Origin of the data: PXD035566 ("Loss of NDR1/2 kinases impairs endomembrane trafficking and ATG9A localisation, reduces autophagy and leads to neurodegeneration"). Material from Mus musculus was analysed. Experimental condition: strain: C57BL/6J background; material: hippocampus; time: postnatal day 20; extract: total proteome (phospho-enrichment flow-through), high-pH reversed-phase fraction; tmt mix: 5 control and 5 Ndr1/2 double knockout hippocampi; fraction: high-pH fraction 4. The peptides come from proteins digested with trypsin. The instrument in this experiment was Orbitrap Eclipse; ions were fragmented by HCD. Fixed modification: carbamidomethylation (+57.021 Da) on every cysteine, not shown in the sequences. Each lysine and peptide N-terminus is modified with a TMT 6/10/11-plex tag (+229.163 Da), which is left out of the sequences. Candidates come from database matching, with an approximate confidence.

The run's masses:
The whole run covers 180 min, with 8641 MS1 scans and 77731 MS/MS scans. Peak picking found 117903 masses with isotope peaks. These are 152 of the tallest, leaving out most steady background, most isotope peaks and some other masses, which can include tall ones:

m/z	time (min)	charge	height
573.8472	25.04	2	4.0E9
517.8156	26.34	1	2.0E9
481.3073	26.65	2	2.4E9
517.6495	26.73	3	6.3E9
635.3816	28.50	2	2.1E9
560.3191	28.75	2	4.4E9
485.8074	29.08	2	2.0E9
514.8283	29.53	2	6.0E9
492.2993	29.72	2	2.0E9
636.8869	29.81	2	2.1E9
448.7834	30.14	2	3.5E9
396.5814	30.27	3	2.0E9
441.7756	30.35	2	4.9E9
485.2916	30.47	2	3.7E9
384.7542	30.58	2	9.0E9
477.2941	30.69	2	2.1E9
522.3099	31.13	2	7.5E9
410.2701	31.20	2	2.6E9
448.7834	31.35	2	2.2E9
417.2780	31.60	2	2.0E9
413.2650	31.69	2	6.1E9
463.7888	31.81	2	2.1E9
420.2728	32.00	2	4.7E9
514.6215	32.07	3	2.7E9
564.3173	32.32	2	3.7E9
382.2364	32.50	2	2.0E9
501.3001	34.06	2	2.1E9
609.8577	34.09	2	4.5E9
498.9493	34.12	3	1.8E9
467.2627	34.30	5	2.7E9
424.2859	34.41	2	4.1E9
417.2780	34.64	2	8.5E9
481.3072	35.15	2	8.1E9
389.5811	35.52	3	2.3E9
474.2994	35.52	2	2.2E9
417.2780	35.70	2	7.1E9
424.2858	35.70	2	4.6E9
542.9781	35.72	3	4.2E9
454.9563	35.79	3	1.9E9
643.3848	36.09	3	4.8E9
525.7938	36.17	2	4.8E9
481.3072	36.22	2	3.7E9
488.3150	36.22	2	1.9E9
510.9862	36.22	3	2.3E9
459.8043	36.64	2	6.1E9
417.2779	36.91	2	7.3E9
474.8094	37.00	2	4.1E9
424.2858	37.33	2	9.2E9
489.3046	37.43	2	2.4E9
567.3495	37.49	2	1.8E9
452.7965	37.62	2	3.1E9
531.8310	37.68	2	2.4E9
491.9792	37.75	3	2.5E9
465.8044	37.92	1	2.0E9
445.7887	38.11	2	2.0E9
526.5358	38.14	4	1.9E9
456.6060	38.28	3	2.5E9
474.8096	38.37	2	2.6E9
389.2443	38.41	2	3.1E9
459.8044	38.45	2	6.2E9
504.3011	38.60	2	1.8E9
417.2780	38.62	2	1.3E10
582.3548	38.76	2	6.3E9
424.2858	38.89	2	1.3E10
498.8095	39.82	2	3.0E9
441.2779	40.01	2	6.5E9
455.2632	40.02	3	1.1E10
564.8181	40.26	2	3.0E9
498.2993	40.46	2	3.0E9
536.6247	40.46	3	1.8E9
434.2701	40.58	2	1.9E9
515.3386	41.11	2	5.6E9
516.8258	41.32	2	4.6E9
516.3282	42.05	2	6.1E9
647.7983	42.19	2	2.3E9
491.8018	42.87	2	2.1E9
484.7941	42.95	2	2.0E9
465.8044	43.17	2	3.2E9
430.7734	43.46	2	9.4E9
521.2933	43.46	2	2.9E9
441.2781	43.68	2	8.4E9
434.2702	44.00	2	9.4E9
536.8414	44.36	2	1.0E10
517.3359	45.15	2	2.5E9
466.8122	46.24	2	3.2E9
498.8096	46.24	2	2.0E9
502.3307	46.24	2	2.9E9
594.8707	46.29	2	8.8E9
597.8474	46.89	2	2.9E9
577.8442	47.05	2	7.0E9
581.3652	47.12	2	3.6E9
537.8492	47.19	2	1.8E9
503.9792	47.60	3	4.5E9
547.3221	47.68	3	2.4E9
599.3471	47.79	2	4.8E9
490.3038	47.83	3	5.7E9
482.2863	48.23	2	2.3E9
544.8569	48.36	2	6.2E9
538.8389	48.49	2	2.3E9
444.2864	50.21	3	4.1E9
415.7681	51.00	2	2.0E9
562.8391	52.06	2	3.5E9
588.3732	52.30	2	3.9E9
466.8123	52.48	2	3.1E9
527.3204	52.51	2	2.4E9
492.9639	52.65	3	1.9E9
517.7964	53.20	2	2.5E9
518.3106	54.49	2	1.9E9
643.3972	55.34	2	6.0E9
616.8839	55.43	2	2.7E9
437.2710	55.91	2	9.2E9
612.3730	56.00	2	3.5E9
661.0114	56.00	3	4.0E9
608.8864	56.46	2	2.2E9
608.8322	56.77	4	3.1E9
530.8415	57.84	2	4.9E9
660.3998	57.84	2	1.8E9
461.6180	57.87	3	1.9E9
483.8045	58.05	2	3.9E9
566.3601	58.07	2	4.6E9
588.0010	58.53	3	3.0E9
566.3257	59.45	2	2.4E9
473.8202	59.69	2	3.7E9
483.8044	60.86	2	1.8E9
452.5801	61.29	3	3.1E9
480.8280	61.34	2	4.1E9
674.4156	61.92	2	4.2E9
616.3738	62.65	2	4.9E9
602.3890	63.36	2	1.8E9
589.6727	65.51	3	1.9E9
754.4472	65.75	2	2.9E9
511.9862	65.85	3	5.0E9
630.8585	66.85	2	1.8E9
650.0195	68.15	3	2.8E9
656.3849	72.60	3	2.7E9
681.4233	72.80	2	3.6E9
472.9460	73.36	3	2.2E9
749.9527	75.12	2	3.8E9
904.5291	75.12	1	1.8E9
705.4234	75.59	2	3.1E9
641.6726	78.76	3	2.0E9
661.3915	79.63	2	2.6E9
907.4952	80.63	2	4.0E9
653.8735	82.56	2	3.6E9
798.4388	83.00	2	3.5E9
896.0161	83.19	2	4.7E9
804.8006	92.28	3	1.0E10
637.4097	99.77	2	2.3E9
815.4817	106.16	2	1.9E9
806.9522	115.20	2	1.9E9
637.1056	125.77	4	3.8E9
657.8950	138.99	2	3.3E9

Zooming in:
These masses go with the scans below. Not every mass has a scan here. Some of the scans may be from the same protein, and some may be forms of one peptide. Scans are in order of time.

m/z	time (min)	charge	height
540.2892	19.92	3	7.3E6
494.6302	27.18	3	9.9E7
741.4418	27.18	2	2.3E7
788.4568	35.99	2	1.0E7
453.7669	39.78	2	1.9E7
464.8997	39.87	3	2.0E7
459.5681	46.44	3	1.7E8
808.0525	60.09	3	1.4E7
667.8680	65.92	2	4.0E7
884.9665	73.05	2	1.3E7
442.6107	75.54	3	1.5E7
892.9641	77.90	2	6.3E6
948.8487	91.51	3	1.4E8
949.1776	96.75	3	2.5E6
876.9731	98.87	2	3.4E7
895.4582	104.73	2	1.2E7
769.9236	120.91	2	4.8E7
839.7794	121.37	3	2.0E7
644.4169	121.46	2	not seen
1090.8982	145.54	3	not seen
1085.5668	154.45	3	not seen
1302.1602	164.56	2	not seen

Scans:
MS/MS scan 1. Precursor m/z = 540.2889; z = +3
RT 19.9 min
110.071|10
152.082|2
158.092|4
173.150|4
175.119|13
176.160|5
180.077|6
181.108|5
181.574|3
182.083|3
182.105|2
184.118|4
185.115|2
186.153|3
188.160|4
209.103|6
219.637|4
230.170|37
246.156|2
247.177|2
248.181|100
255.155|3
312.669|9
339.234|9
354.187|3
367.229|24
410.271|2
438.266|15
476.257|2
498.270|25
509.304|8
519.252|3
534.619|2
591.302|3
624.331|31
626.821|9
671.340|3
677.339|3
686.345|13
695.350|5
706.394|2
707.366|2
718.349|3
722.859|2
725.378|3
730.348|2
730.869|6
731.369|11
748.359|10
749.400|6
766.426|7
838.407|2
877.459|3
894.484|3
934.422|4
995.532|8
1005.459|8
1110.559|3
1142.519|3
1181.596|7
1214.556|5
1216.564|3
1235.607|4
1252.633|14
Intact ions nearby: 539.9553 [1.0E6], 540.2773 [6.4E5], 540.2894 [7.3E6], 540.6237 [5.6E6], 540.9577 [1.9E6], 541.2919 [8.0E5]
Hits: unidentified

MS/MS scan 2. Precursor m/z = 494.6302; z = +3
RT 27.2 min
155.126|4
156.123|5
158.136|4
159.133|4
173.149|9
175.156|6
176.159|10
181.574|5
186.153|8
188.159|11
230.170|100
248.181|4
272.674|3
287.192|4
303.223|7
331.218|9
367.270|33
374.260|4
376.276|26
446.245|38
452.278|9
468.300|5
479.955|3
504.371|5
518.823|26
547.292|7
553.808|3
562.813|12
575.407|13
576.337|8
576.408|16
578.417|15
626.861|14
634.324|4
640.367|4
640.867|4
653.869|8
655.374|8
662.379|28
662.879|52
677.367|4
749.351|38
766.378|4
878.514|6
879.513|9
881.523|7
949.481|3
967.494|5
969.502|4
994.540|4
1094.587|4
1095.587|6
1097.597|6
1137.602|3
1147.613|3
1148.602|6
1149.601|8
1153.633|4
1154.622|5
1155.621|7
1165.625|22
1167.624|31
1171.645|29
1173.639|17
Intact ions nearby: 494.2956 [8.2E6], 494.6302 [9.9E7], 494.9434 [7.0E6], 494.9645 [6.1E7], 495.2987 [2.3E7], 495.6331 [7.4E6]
Hits:
1. TDTSDKK, 99%
Protein: 14-3-3 protein theta (Ywhaq, P68254)
Fragment ions: whole tag at 230.170; a1+ at 303.223; b1+ at 331.218; y2++ at 367.270; y1+ at 376.276; b2+ at 446.245; y4++ at 468.300; y5++ at 518.823; b3+ at 547.292; b6++ at 553.808; y6++ at 576.337; b4+ at 634.324; b5+ at 749.351

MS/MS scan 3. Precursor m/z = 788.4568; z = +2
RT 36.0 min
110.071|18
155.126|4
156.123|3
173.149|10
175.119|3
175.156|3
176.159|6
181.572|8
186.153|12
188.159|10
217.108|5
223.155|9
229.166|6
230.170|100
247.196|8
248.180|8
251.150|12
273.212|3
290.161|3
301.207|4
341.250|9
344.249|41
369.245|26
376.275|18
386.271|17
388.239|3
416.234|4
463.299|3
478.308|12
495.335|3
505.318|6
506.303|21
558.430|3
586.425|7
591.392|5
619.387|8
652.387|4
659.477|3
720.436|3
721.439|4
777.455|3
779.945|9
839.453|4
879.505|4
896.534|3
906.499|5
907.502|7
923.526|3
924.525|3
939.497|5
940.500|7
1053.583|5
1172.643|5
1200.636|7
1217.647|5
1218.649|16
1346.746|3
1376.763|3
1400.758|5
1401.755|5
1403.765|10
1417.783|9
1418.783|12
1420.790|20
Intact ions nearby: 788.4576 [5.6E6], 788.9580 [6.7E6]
Hits:
1. RHLTGEFEK picked at isotope +1, 99%
Protein: GTP-binding nuclear protein Ran, testis-specific isoform (Rasl2-9, Q61820) (or a close relative)
Fragment ions: immonium H at 110.071; whole tag at 230.170; y1+ at 376.275; b1+ at 386.271; a2+ at 495.335; y2+ at 505.318; b2-NH3+ at 506.303; b3-NH3+ at 619.387; y3+ at 652.387; b4-NH3+ at 720.436; b4-NH3+ isotope at 721.439; b5-NH3+ at 777.455; b6-NH3+ at 906.499; b6-NH3+ isotope at 907.502; b6+ at 923.526; b6+ isotope at 924.525; y6+ at 939.497; y6+ isotope at 940.500

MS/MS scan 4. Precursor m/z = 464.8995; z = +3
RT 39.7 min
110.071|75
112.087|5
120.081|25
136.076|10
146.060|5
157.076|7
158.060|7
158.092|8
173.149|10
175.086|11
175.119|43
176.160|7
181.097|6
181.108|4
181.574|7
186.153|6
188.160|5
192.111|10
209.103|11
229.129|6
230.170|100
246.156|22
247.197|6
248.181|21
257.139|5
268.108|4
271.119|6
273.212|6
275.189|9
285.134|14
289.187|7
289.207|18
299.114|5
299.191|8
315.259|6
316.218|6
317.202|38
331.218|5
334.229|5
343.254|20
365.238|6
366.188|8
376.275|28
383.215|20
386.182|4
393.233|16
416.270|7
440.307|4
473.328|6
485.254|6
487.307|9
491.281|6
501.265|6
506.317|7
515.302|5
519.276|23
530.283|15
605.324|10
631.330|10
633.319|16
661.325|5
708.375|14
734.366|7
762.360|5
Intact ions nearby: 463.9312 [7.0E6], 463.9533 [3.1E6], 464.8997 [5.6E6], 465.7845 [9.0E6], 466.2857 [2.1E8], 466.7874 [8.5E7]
Hits:
1. SW(ox)NETFHAR, 90%
Protein: ATP synthase peripheral stalk subunit d, mitochondrial (Atp5pd, Q9DCX2)
Fragment ions: immonium H at 110.071; immonium R-NH3 at 112.087; immonium F at 120.081; y1-NH3+ at 158.092; y1+ at 175.119; int. HA-CO at 181.108; y3++ at 192.111; int. HA at 209.103; y2-NH3+ at 229.129; whole tag at 230.170; y2+ at 246.156; int. FH-CO at 257.139; int. FH at 285.134; a1+ at 289.207; b1+ at 317.202; y3-NH3+ at 366.188; y3+ at 383.215; int. TFH at 386.182; a2+ at 491.281; b2-H2O+ at 501.265; b2+ at 519.276; y4+ at 530.283; a3+ at 605.324; y5+ at 631.330; b3+ at 633.319; a4+ at 734.366; b4+ at 762.360

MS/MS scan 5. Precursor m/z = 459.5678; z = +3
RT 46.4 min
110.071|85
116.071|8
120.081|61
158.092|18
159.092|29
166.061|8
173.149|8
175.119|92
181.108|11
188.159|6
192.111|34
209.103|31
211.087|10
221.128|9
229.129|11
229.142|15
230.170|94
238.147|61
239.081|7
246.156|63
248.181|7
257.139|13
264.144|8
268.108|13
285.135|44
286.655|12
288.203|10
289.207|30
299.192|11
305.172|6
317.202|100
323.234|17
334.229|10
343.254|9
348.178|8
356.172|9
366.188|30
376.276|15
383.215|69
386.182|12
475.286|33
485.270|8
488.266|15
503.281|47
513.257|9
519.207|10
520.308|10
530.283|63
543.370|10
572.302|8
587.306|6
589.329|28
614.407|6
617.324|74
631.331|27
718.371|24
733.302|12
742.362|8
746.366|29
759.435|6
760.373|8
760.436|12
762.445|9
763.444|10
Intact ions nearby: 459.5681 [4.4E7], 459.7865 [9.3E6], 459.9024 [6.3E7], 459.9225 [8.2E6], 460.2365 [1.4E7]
Against scan 4, the neutral mass is about 16.00 Da lighter. Recurring here: that scan's b1+, y1+, y2+, y3+, y3++, y4+ and y5+. Shifted by that mass: scan 4's b2+ to 503.281, b3+ to 617.324, b4+ to 746.366.
Hits:
1. SWNETFHAR, 99%
Protein: ATP synthase peripheral stalk subunit d, mitochondrial (Atp5pd, Q9DCX2)
Fragment ions: immonium H at 110.071; immonium F at 120.081; y1-NH3+ at 158.092; immonium W at 159.092; y1+ at 175.119; int. HA-CO at 181.108; y3++ at 192.111; int. HA at 209.103; y2-NH3+ at 229.129; whole tag at 230.170; y2+ at 246.156; int. FH-CO at 257.139; int. FH at 285.135; a1+ at 289.207; b1+ at 317.202; int. FHA at 356.172; y3-NH3+ at 366.188; y3+ at 383.215; int. TFH at 386.182; a2+ at 475.286; b2-H2O+ at 485.270; b2+ at 503.281; y4-NH3+ at 513.257; y4+ at 530.283; a3+ at 589.329; b3+ at 617.324; y5+ at 631.331; a4+ at 718.371; y6-H2O+ at 742.362; b4+ at 746.366; y6+ at 760.373

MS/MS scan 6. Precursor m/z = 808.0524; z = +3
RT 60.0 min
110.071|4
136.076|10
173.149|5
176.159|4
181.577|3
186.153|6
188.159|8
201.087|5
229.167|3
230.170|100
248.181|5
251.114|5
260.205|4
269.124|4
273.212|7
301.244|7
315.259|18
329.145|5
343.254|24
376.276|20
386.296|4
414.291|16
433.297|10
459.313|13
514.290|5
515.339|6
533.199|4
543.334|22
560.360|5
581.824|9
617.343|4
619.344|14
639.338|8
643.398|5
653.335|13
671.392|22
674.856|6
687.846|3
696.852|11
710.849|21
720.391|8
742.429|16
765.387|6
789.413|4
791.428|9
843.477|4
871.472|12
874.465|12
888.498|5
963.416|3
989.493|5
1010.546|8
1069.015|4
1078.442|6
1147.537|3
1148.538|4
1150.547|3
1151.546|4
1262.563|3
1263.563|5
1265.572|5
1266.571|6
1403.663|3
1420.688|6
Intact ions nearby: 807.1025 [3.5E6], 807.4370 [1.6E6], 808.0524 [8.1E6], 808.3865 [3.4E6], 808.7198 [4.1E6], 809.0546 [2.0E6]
Hits:
1. LAEQAERYDDM(ox)ATCM(ox)K, 99%
Protein: 14-3-3 protein theta (Ywhaq, P68254)
Fragment ions: immonium Y at 136.076; whole tag at 230.170; a1+ at 315.259; int. AEQ at 329.145; b1+ at 343.254; y1+ at 376.276; a2+ at 386.296; b2+ at 414.291; y2-CH4SO+ at 459.313; b7++ at 514.290; a3+ at 515.339; b3+ at 543.334; y3-CH4SO+ at 619.344; a4+ at 643.398; b9++ at 653.335; b4+ at 671.392; b10++ at 710.849; y4-CH4SO+ at 720.391; b5+ at 742.429; y5-CH4SO+ at 791.428; a6+ at 843.477; b6+ at 871.472; b7-NH3+ at 1010.546; b10-NH3+ at 1403.663; b10+ at 1420.688

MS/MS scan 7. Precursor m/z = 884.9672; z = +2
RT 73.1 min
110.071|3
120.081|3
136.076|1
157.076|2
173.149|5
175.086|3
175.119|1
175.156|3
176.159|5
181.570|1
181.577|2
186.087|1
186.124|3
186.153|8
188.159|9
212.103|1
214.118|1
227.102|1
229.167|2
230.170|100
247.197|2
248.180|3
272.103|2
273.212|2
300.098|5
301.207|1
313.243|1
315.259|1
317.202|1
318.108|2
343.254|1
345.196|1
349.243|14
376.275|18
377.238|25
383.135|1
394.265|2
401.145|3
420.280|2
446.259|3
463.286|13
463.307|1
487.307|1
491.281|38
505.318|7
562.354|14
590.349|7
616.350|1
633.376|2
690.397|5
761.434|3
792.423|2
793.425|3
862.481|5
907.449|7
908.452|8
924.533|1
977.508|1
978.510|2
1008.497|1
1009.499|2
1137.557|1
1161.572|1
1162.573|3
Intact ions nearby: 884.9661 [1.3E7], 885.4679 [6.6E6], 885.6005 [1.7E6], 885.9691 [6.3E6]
Hits:
1. FNVW(ox)DTAGQEK, 90%
Protein: GTP-binding nuclear protein Ran, testis-specific isoform (Rasl2-9, Q61820) (or a close relative)
Fragment ions: immonium F at 120.081; int. GQ at 186.087; int. NV-CO at 186.124; int. NV at 214.118; whole tag at 230.170; int. W(ox)D at 318.108; a1+ at 349.243; y1+ at 376.275; b1+ at 377.238; a2+ at 463.286; y2-H2O+ at 487.307; b2+ at 491.281; y2+ at 505.318; a3+ at 562.354; b3+ at 590.349; y3-NH3+ at 616.350; y3+ at 633.376; y4+ at 690.397; y5+ at 761.434; b4+ at 792.423; b4+ isotope at 793.425; y6+ at 862.481; b5+ at 907.449; y7+ at 977.508; b6+ at 1008.497; y8-H2O+ at 1161.572

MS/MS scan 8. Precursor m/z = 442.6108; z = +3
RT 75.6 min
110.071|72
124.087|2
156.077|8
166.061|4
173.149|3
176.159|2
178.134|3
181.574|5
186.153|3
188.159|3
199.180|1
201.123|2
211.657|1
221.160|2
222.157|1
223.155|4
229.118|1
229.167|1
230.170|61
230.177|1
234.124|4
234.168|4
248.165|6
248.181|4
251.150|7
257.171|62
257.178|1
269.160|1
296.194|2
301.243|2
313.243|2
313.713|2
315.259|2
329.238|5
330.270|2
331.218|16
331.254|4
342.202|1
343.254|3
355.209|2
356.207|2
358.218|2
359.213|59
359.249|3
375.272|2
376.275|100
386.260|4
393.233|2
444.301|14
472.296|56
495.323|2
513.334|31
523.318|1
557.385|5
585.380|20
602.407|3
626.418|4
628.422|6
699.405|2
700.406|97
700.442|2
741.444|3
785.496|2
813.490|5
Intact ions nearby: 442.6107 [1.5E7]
Hits:
1. ELLDLHK, 99%
Protein: Sister chromatid cohesion protein PDS5 homolog A (Pds5a, Q6A026)
Fragment ions: immonium H at 110.071; int. LD-CO at 201.123; int. LH-CO at 223.155; int. LD at 229.118; whole tag at 230.170; int. LH at 251.150; y2++ at 257.171; y3++ at 313.713; a1+ at 331.218; int. LLD at 342.202; b1+ at 359.213; y1-NH3+ at 359.249; y1+ at 376.275; a2+ at 444.301; b2+ at 472.296; y2-H2O+ at 495.323; y2+ at 513.334; a3+ at 557.385; b3+ at 585.380; y3+ at 626.418; b4+ at 700.406; y4+ at 741.444; a5+ at 785.496; b5+ at 813.490

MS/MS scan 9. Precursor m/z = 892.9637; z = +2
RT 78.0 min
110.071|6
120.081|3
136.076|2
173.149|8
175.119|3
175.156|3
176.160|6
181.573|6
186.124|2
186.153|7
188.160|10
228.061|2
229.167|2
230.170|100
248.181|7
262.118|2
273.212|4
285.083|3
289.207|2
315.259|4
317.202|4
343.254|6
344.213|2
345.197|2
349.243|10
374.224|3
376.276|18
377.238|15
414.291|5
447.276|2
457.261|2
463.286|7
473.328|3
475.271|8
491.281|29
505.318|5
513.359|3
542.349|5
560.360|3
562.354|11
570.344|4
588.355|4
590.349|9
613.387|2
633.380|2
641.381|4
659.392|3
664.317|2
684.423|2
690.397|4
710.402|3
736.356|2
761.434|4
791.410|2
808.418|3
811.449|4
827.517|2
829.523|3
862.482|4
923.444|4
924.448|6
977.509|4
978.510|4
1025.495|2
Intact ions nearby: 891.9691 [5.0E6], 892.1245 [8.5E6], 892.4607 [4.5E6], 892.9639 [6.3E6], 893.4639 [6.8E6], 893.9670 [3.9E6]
Against scan 7, this peptide measures about 15.99 Da heavier. Shared peaks include that scan's b3+, y1+, y2+, y3+, y4+, y5+, y6+ and y7+. Moved by the same mass: scan 7's b4+ to 808.418, b5+ to 923.444.
Hits:
1. FNVW(diox)DTAGQEK, 90%
Protein: GTP-binding nuclear protein Ran, testis-specific isoform (Rasl2-9, Q61820) (or a close relative)
Fragment ions: immonium F at 120.081; whole tag at 230.170; a1+ at 349.243; y1+ at 376.276; b1+ at 377.238; a2+ at 463.286; b2+ at 491.281; y2+ at 505.318; a3+ at 562.354; b3+ at 590.349; y3+ at 633.380; y4+ at 690.397; y5+ at 761.434; b4+ at 808.418; y6+ at 862.482; b5+ at 923.444; y7+ at 977.509; y7+ isotope at 978.510

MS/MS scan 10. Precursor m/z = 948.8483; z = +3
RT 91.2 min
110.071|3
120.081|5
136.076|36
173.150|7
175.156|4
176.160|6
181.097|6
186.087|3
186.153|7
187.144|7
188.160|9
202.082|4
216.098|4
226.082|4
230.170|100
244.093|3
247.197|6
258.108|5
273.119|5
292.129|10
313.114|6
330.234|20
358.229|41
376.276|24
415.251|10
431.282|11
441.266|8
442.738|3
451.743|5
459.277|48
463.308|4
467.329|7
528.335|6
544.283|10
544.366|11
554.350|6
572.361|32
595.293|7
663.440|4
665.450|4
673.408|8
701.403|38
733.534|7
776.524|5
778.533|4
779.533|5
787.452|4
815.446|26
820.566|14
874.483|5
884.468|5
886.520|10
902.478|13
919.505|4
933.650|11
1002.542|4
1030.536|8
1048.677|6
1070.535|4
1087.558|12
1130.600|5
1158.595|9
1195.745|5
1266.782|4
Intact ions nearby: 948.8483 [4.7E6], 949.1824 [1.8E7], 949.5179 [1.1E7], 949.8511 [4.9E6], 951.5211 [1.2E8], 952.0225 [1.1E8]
Hits:
1. QTIENSQGAYQEAFDISKK, 99%
Protein: 14-3-3 protein theta (Ywhaq, P68254)
Fragment ions: immonium F at 120.081; immonium Y at 136.076; int. QG at 186.087; int. NS at 202.082; int. SQ at 216.098; int. EN-H2O at 226.082; whole tag at 230.170; int. EN at 244.093; int. QE at 258.108; int. SQG at 273.119; int. YQ at 292.129; a1+ at 330.234; b1+ at 358.229; y1+ at 376.276; a2+ at 431.282; b2-H2O+ at 441.266; b2+ at 459.277; y4++ at 467.329; a3+ at 544.366; b3-H2O+ at 554.350; b3+ at 572.361; a4+ at 673.408; b4+ at 701.403; y2+ at 733.534; a5+ at 787.452; b5+ at 815.446; y3+ at 820.566; a6+ at 874.483; b6-H2O+ at 884.468; b6+ at 902.478; y4+ at 933.650; a7+ at 1002.542; b7+ at 1030.536; y5+ at 1048.677; b8-NH3+ at 1070.535; b8+ at 1087.558; a9+ at 1130.600; b9+ at 1158.595; y6+ at 1195.745; y7+ at 1266.782

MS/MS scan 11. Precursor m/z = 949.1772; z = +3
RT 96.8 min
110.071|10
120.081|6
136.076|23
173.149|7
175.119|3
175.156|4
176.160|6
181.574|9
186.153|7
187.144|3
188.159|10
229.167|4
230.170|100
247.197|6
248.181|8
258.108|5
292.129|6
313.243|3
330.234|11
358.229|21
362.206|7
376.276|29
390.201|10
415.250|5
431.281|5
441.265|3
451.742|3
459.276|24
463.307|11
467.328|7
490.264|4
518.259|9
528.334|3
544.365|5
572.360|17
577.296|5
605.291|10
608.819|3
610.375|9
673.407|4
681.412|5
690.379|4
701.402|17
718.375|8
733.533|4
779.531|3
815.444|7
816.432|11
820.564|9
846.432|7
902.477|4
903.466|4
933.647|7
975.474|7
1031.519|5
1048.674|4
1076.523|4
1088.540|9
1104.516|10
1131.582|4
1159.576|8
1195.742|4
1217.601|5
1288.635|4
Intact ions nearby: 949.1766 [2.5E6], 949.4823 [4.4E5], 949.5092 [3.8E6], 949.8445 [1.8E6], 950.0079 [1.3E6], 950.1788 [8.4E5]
Relative to scan 10, the neutral mass is about 0.99 Da heavier. The peaks in common include that scan's b6+, y1+, y2+, y3+, y4+, y4++, y5+ and y6+. Moved by the same mass: that scan's b7+ to 1031.519, b8+ to 1088.540, b9+ to 1159.576.
Hits:
1. QTIENSQ(deam)GAYQEAFDISKK, 85%
2. QTIEN(deam)SQGAYQEAFDISKK, 10%
Localization is not certain.
Protein: 14-3-3 protein theta (Ywhaq, P68254)
Fragment ions for the leading candidate: immonium F at 120.081; immonium Y at 136.076; whole tag at 230.170; int. Q(deam)GA at 258.108; int. GAY at 292.129; a1+ at 330.234; b1+ at 358.229; y1+ at 376.276; a2+ at 431.281; b2-H2O+ at 441.265; b2+ at 459.276; y4++ at 467.328; a3+ at 544.365; b3+ at 572.360; a4+ at 673.407; b4+ at 701.402; y2+ at 733.533; b5+ at 815.444; y3+ at 820.564; b6+ at 902.477; y4+ at 933.647; b7+ at 1031.519; y5+ at 1048.674; b8+ at 1088.540; a9+ at 1131.582; b9+ at 1159.576; y6+ at 1195.742

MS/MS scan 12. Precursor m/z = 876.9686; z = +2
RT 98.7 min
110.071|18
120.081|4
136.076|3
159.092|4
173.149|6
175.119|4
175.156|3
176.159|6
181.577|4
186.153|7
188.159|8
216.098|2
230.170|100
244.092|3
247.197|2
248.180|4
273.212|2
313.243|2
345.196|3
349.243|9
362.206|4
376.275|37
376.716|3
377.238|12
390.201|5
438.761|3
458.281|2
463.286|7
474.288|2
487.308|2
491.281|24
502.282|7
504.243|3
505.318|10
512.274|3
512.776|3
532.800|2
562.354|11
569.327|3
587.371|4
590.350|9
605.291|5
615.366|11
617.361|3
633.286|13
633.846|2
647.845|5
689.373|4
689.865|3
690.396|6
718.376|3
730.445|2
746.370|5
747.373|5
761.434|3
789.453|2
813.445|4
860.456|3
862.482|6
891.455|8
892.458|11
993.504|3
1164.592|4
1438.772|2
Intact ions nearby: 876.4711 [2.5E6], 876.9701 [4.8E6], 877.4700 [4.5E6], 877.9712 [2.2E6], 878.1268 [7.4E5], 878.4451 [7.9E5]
Compared with scan 7, the neutral mass is about 16.00 Da lighter. Shared peaks include scan 7's b1+, b2+, b3+, y1+, y2+, y4+, y5+ and y6+. Moved by the same mass: that scan's b5+ to 891.455.
Hits:
1. FNVWDTAGQEK, 99%
Protein: GTP-binding nuclear protein Ran, testis-specific isoform (Rasl2-9, Q61820) (or a close relative)
Fragment ions: immonium F at 120.081; immonium W at 159.092; whole tag at 230.170; a1+ at 349.243; y1+ at 376.275; b1+ at 377.238; a2+ at 463.286; y2-H2O+ at 487.308; b2+ at 491.281; y2+ at 505.318; a3+ at 562.354; b3+ at 590.350; y3-H2O+ at 615.366; y4+ at 690.396; y5+ at 761.434; y6+ at 862.482; b5+ at 891.455

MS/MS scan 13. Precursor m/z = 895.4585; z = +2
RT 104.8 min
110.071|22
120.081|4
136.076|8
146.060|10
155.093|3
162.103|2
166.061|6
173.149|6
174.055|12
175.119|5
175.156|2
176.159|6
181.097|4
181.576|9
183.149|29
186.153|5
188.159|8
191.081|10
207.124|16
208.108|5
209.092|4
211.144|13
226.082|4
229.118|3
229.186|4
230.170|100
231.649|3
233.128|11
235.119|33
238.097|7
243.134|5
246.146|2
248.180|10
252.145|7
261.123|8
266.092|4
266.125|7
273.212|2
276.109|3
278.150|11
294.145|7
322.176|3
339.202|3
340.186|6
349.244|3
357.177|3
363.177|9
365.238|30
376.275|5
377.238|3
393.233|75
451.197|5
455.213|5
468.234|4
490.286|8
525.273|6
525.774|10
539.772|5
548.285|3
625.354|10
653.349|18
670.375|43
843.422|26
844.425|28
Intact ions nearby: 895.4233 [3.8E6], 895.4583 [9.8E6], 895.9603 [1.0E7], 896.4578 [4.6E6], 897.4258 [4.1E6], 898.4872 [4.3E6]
Hits: unassigned

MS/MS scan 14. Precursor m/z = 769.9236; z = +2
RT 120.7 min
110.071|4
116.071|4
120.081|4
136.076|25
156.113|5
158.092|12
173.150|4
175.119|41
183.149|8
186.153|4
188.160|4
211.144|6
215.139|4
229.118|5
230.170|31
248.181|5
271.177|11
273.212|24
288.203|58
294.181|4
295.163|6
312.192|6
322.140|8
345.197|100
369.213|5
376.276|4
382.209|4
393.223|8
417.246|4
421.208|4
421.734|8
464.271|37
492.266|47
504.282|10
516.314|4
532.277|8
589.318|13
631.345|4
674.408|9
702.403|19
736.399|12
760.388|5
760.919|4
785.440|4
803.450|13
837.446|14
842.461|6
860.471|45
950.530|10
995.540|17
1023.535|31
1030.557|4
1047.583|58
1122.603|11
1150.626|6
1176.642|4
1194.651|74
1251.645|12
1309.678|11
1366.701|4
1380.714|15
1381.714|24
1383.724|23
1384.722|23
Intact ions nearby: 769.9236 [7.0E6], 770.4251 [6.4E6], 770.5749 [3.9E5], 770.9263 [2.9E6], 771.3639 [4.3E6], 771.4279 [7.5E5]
Hits:
1. DFPLTGYVELR, 99%
Protein: NADH dehydrogenase [ubiquinone] iron-sulfur protein 3, mitochondrial (Ndufs3, Q9DCT2)
Fragment ions: immonium F at 120.081; immonium Y at 136.076; y1-NH3+ at 158.092; y1+ at 175.119; int. PL-CO at 183.149; int. PL at 211.144; int. LT at 215.139; int. VE at 229.118; whole tag at 230.170; y2-NH3+ at 271.177; y2+ at 288.203; int. PLT-H2O at 294.181; int. PLT at 312.192; int. TGY at 322.140; b1+ at 345.197; int. PLTG at 369.213; y3+ at 417.246; int. TGYV at 421.208; a2+ at 464.271; b2+ at 492.266; y4+ at 516.314; int. PLTGY at 532.277; b3+ at 589.318; int. PLTGYV at 631.345; a4+ at 674.408; b4+ at 702.403; y6+ at 736.399; p-H2O++ at 760.919; b5-H2O+ at 785.440; b5+ at 803.450; y7+ at 837.446; b6-H2O+ at 842.461; b6+ at 860.471; y8+ at 950.530; a7+ at 995.540; b7+ at 1023.535; y9-NH3+ at 1030.557; y9+ at 1047.583; b8+ at 1122.603; y10-H2O+ at 1176.642; y10+ at 1194.651; b9+ at 1251.645

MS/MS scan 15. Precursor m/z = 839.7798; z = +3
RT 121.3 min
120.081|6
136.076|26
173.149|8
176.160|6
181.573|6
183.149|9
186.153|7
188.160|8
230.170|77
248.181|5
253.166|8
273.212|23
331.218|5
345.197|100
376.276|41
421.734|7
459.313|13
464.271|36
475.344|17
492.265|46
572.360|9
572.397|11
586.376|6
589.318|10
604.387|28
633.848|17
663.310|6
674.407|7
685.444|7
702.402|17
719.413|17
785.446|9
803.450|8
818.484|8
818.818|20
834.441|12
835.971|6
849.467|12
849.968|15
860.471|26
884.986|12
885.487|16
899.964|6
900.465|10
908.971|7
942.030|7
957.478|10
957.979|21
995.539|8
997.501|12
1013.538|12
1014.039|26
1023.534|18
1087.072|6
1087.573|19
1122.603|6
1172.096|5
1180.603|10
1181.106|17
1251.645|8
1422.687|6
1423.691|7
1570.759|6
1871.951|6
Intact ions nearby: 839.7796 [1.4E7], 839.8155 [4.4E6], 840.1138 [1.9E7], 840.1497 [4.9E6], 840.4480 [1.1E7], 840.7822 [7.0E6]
Compared with scan 14, the neutral mass is about 978.48 Da heavier. The peaks in common include scan 14's b2+, b3+, b4+, b5+, b6+, b7+, b8+ and b9+.
Hits:
1. DFPLTGYVELRYDDEVK, 99%
Protein: NADH dehydrogenase [ubiquinone] iron-sulfur protein 3, mitochondrial (Ndufs3, Q9DCT2)
Fragment ions: immonium F at 120.081; immonium Y at 136.076; whole tag at 230.170; b1+ at 345.197; y1+ at 376.276; a2+ at 464.271; y2+ at 475.344; b2+ at 492.265; y3-H2O+ at 586.376; b3+ at 589.318; y3+ at 604.387; y8++ at 633.848; a4+ at 674.407; b4+ at 702.402; y4+ at 719.413; b5-H2O+ at 785.446; b5+ at 803.450; y5+ at 834.441; b6+ at 860.471; b13++ at 899.964; b13++ isotope at 900.465; b14++ at 957.478; b14++ isotope at 957.979; a7+ at 995.539; y6+ at 997.501; y15++ at 1013.538; y15++ isotope at 1014.039; b7+ at 1023.534; y16++ at 1087.072; b8+ at 1122.603; b9+ at 1251.645

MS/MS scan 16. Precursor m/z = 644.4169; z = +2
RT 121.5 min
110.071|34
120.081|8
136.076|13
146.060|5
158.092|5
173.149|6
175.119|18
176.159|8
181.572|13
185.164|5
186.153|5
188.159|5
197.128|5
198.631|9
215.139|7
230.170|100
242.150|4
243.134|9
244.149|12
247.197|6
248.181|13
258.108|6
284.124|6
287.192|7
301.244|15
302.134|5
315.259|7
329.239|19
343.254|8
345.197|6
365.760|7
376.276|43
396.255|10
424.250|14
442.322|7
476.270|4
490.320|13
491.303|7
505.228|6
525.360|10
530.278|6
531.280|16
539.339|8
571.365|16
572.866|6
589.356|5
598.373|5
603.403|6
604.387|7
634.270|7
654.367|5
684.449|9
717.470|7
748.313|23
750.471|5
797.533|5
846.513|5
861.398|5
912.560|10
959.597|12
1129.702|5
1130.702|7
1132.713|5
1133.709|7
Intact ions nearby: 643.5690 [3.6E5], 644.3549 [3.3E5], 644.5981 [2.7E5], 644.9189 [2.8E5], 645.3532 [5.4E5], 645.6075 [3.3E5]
Hits:
1. VLELLDK, 99%
Protein: 14-3-3 protein theta (Ywhaq, P68254) (or a close relative)
Fragment ions: whole tag at 230.170; a1+ at 301.244; b1+ at 329.239; y1+ at 376.276; b2+ at 442.322; y2+ at 491.303; b3+ at 571.365; y3+ at 604.387; b4+ at 684.449; y4+ at 717.470; b5+ at 797.533; y5+ at 846.513; b6+ at 912.560; y6+ at 959.597

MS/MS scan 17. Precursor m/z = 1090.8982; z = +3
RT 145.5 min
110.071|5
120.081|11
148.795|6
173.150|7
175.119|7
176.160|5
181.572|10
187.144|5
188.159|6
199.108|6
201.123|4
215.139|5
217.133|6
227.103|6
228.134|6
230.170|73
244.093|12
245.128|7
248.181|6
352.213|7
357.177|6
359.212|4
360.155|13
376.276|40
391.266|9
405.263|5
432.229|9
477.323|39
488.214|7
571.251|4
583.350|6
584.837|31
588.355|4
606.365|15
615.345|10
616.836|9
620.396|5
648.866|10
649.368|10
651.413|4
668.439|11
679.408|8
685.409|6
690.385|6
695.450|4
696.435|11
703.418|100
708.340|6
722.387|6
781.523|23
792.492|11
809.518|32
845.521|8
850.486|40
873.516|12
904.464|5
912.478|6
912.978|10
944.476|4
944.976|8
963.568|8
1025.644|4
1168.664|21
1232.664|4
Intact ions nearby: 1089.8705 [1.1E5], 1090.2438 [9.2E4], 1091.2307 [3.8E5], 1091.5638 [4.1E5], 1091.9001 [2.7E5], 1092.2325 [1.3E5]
Hits:
1. M(ox)RNIIPFDQM(ox)TIDDLNEIFPETK, 90%
Protein: ATP synthase peripheral stalk subunit d, mitochondrial (Atp5pd, Q9DCX2)
Fragment ions: immonium F at 120.081; whole tag at 230.170; y4++ at 352.213; int. LNE at 357.177; int. PFD at 360.155; y1+ at 376.276; y2+ at 477.323; int. PFDQ at 488.214; b3-CH4SO+ at 583.350; y3-H2O+ at 588.355; y3+ at 606.365; b8++ at 616.836; y4-H2O+ at 685.409; b4-CH4SO+ at 696.435; y4+ at 703.418; b5-CH4SO+ at 809.518; a5+ at 845.521; y5+ at 850.486; b5+ at 873.516; y6+ at 963.568; b8-CH4SO+ at 1168.664; b8+ at 1232.664

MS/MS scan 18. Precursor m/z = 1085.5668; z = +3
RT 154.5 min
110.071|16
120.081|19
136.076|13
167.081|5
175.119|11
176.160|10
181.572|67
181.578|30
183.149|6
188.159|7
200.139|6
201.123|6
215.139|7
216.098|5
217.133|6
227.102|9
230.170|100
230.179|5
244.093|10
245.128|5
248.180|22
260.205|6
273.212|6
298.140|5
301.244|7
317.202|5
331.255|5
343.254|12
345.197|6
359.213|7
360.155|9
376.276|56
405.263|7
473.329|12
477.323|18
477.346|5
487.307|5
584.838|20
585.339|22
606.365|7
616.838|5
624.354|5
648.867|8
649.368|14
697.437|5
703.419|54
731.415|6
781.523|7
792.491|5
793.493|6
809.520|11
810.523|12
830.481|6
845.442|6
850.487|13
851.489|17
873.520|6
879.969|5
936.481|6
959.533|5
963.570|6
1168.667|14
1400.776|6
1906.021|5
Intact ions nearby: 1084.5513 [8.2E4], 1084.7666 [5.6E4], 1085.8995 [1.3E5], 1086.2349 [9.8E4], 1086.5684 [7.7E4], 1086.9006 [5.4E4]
Relative to scan 17, this peptide measures about 15.99 Da lighter. Shared peaks include scan 17's b5+, b8++, y1+, y2+, y3+, y4+, y5+ and y6+.
Hits:
1. M(ox)RNIIPFDQMTIDDLNEIFPETK, 90%
Protein: ATP synthase peripheral stalk subunit d, mitochondrial (Atp5pd, Q9DCX2)
Fragment ions: immonium F at 120.081; whole tag at 230.170; int. PFD at 360.155; y1+ at 376.276; y2+ at 477.323; y3+ at 606.365; b8++ at 616.838; y4+ at 703.419; b5-CH4SO+ at 809.520; y5+ at 850.487; b5+ at 873.520; y6+ at 963.570; b8-CH4SO+ at 1168.667

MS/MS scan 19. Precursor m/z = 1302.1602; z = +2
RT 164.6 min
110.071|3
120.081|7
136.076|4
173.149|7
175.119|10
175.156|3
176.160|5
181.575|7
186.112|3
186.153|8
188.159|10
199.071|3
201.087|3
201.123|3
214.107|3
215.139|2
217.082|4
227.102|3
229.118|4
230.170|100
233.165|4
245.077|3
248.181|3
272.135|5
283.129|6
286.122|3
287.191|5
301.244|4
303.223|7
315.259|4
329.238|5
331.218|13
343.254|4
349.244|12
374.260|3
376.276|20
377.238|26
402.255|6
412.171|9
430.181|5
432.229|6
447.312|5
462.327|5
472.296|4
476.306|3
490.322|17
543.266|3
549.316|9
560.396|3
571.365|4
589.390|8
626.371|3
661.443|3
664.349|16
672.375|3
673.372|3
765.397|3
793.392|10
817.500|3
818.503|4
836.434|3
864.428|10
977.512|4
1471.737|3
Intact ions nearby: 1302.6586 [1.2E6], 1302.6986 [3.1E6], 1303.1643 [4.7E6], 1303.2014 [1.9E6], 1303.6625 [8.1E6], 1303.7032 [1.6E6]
Hits:
1. TAFDEAIAELDTLNEDSYK, 99%
Protein: 14-3-3 protein theta (Ywhaq, P68254)
Fragment ions: immonium F at 120.081; immonium Y at 136.076; whole tag at 230.170; a1+ at 303.223; b1+ at 331.218; a2+ at 374.260; y1+ at 376.276; b2+ at 402.255; y3+ at 626.371; b4+ at 664.349; a5+ at 765.397; b5+ at 793.392; a6+ at 836.434; b6+ at 864.428; b7+ at 977.512

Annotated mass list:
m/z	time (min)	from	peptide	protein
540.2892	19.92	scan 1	unassigned	-
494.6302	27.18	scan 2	TDTSDKK	Ywhaq
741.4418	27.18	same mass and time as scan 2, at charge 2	TDTSDKK	Ywhaq
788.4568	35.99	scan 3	RHLTGEFEK picked at isotope +1	Rasl2-9 (or a close relative)
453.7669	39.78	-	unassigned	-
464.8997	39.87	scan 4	SW(ox)NETFHAR	Atp5pd
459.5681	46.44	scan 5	SWNETFHAR	Atp5pd
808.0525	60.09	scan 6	LAEQAERYDDM(ox)ATCM(ox)K	Ywhaq
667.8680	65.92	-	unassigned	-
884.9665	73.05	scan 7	FNVW(ox)DTAGQEK	Rasl2-9 (or a close relative)
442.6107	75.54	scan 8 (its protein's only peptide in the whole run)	ELLDLHK	Pds5a (rests on one peptide)
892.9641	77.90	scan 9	FNVW(diox)DTAGQEK	Rasl2-9 (or a close relative)
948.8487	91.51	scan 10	QTIENSQGAYQEAFDISKK	Ywhaq
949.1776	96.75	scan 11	QTIENSQ(deam)GAYQEAFDISKK (site uncertain)	Ywhaq
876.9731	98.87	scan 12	FNVWDTAGQEK	Rasl2-9 (or a close relative)
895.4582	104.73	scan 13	unassigned	-
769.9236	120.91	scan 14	DFPLTGYVELR	Ndufs3
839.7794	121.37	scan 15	DFPLTGYVELRYDDEVK	Ndufs3
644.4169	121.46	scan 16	VLELLDK	Ywhaq (or a close relative)
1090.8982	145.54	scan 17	M(ox)RNIIPFDQM(ox)TIDDLNEIFPETK	Atp5pd
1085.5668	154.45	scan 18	M(ox)RNIIPFDQMTIDDLNEIFPETK	Atp5pd
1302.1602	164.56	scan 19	TAFDEAIAELDTLNEDSYK	Ywhaq

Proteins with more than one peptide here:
- Scans 2, 6, 10, 11, 16 and 19: 5 peptides of 14-3-3 protein theta (Ywhaq, P68254). These scans cover residues 12-27, 69-75, 97-103, 140-158 and 194-212 of its 245 residues. 1 of the peptides could also come from a close relative.
- Scans 3, 7, 9 and 12: 2 peptides of GTP-binding nuclear protein Ran, testis-specific isoform (Rasl2-9, Q61820). These scans cover residues 29-37 and 61-71 of its 216 residues. Each could also come from a close relative.
- Scans 4, 5, 17 and 18: 2 peptides of ATP synthase peripheral stalk subunit d, mitochondrial (Atp5pd, Q9DCX2). These scans cover residues 33-41 and 122-144 of its 161 residues.
- Scans 14 and 15: 2 peptides of NADH dehydrogenase [ubiquinone] iron-sulfur protein 3, mitochondrial (Ndufs3, Q9DCT2). These scans cover residues 200-216 of its 263 residues.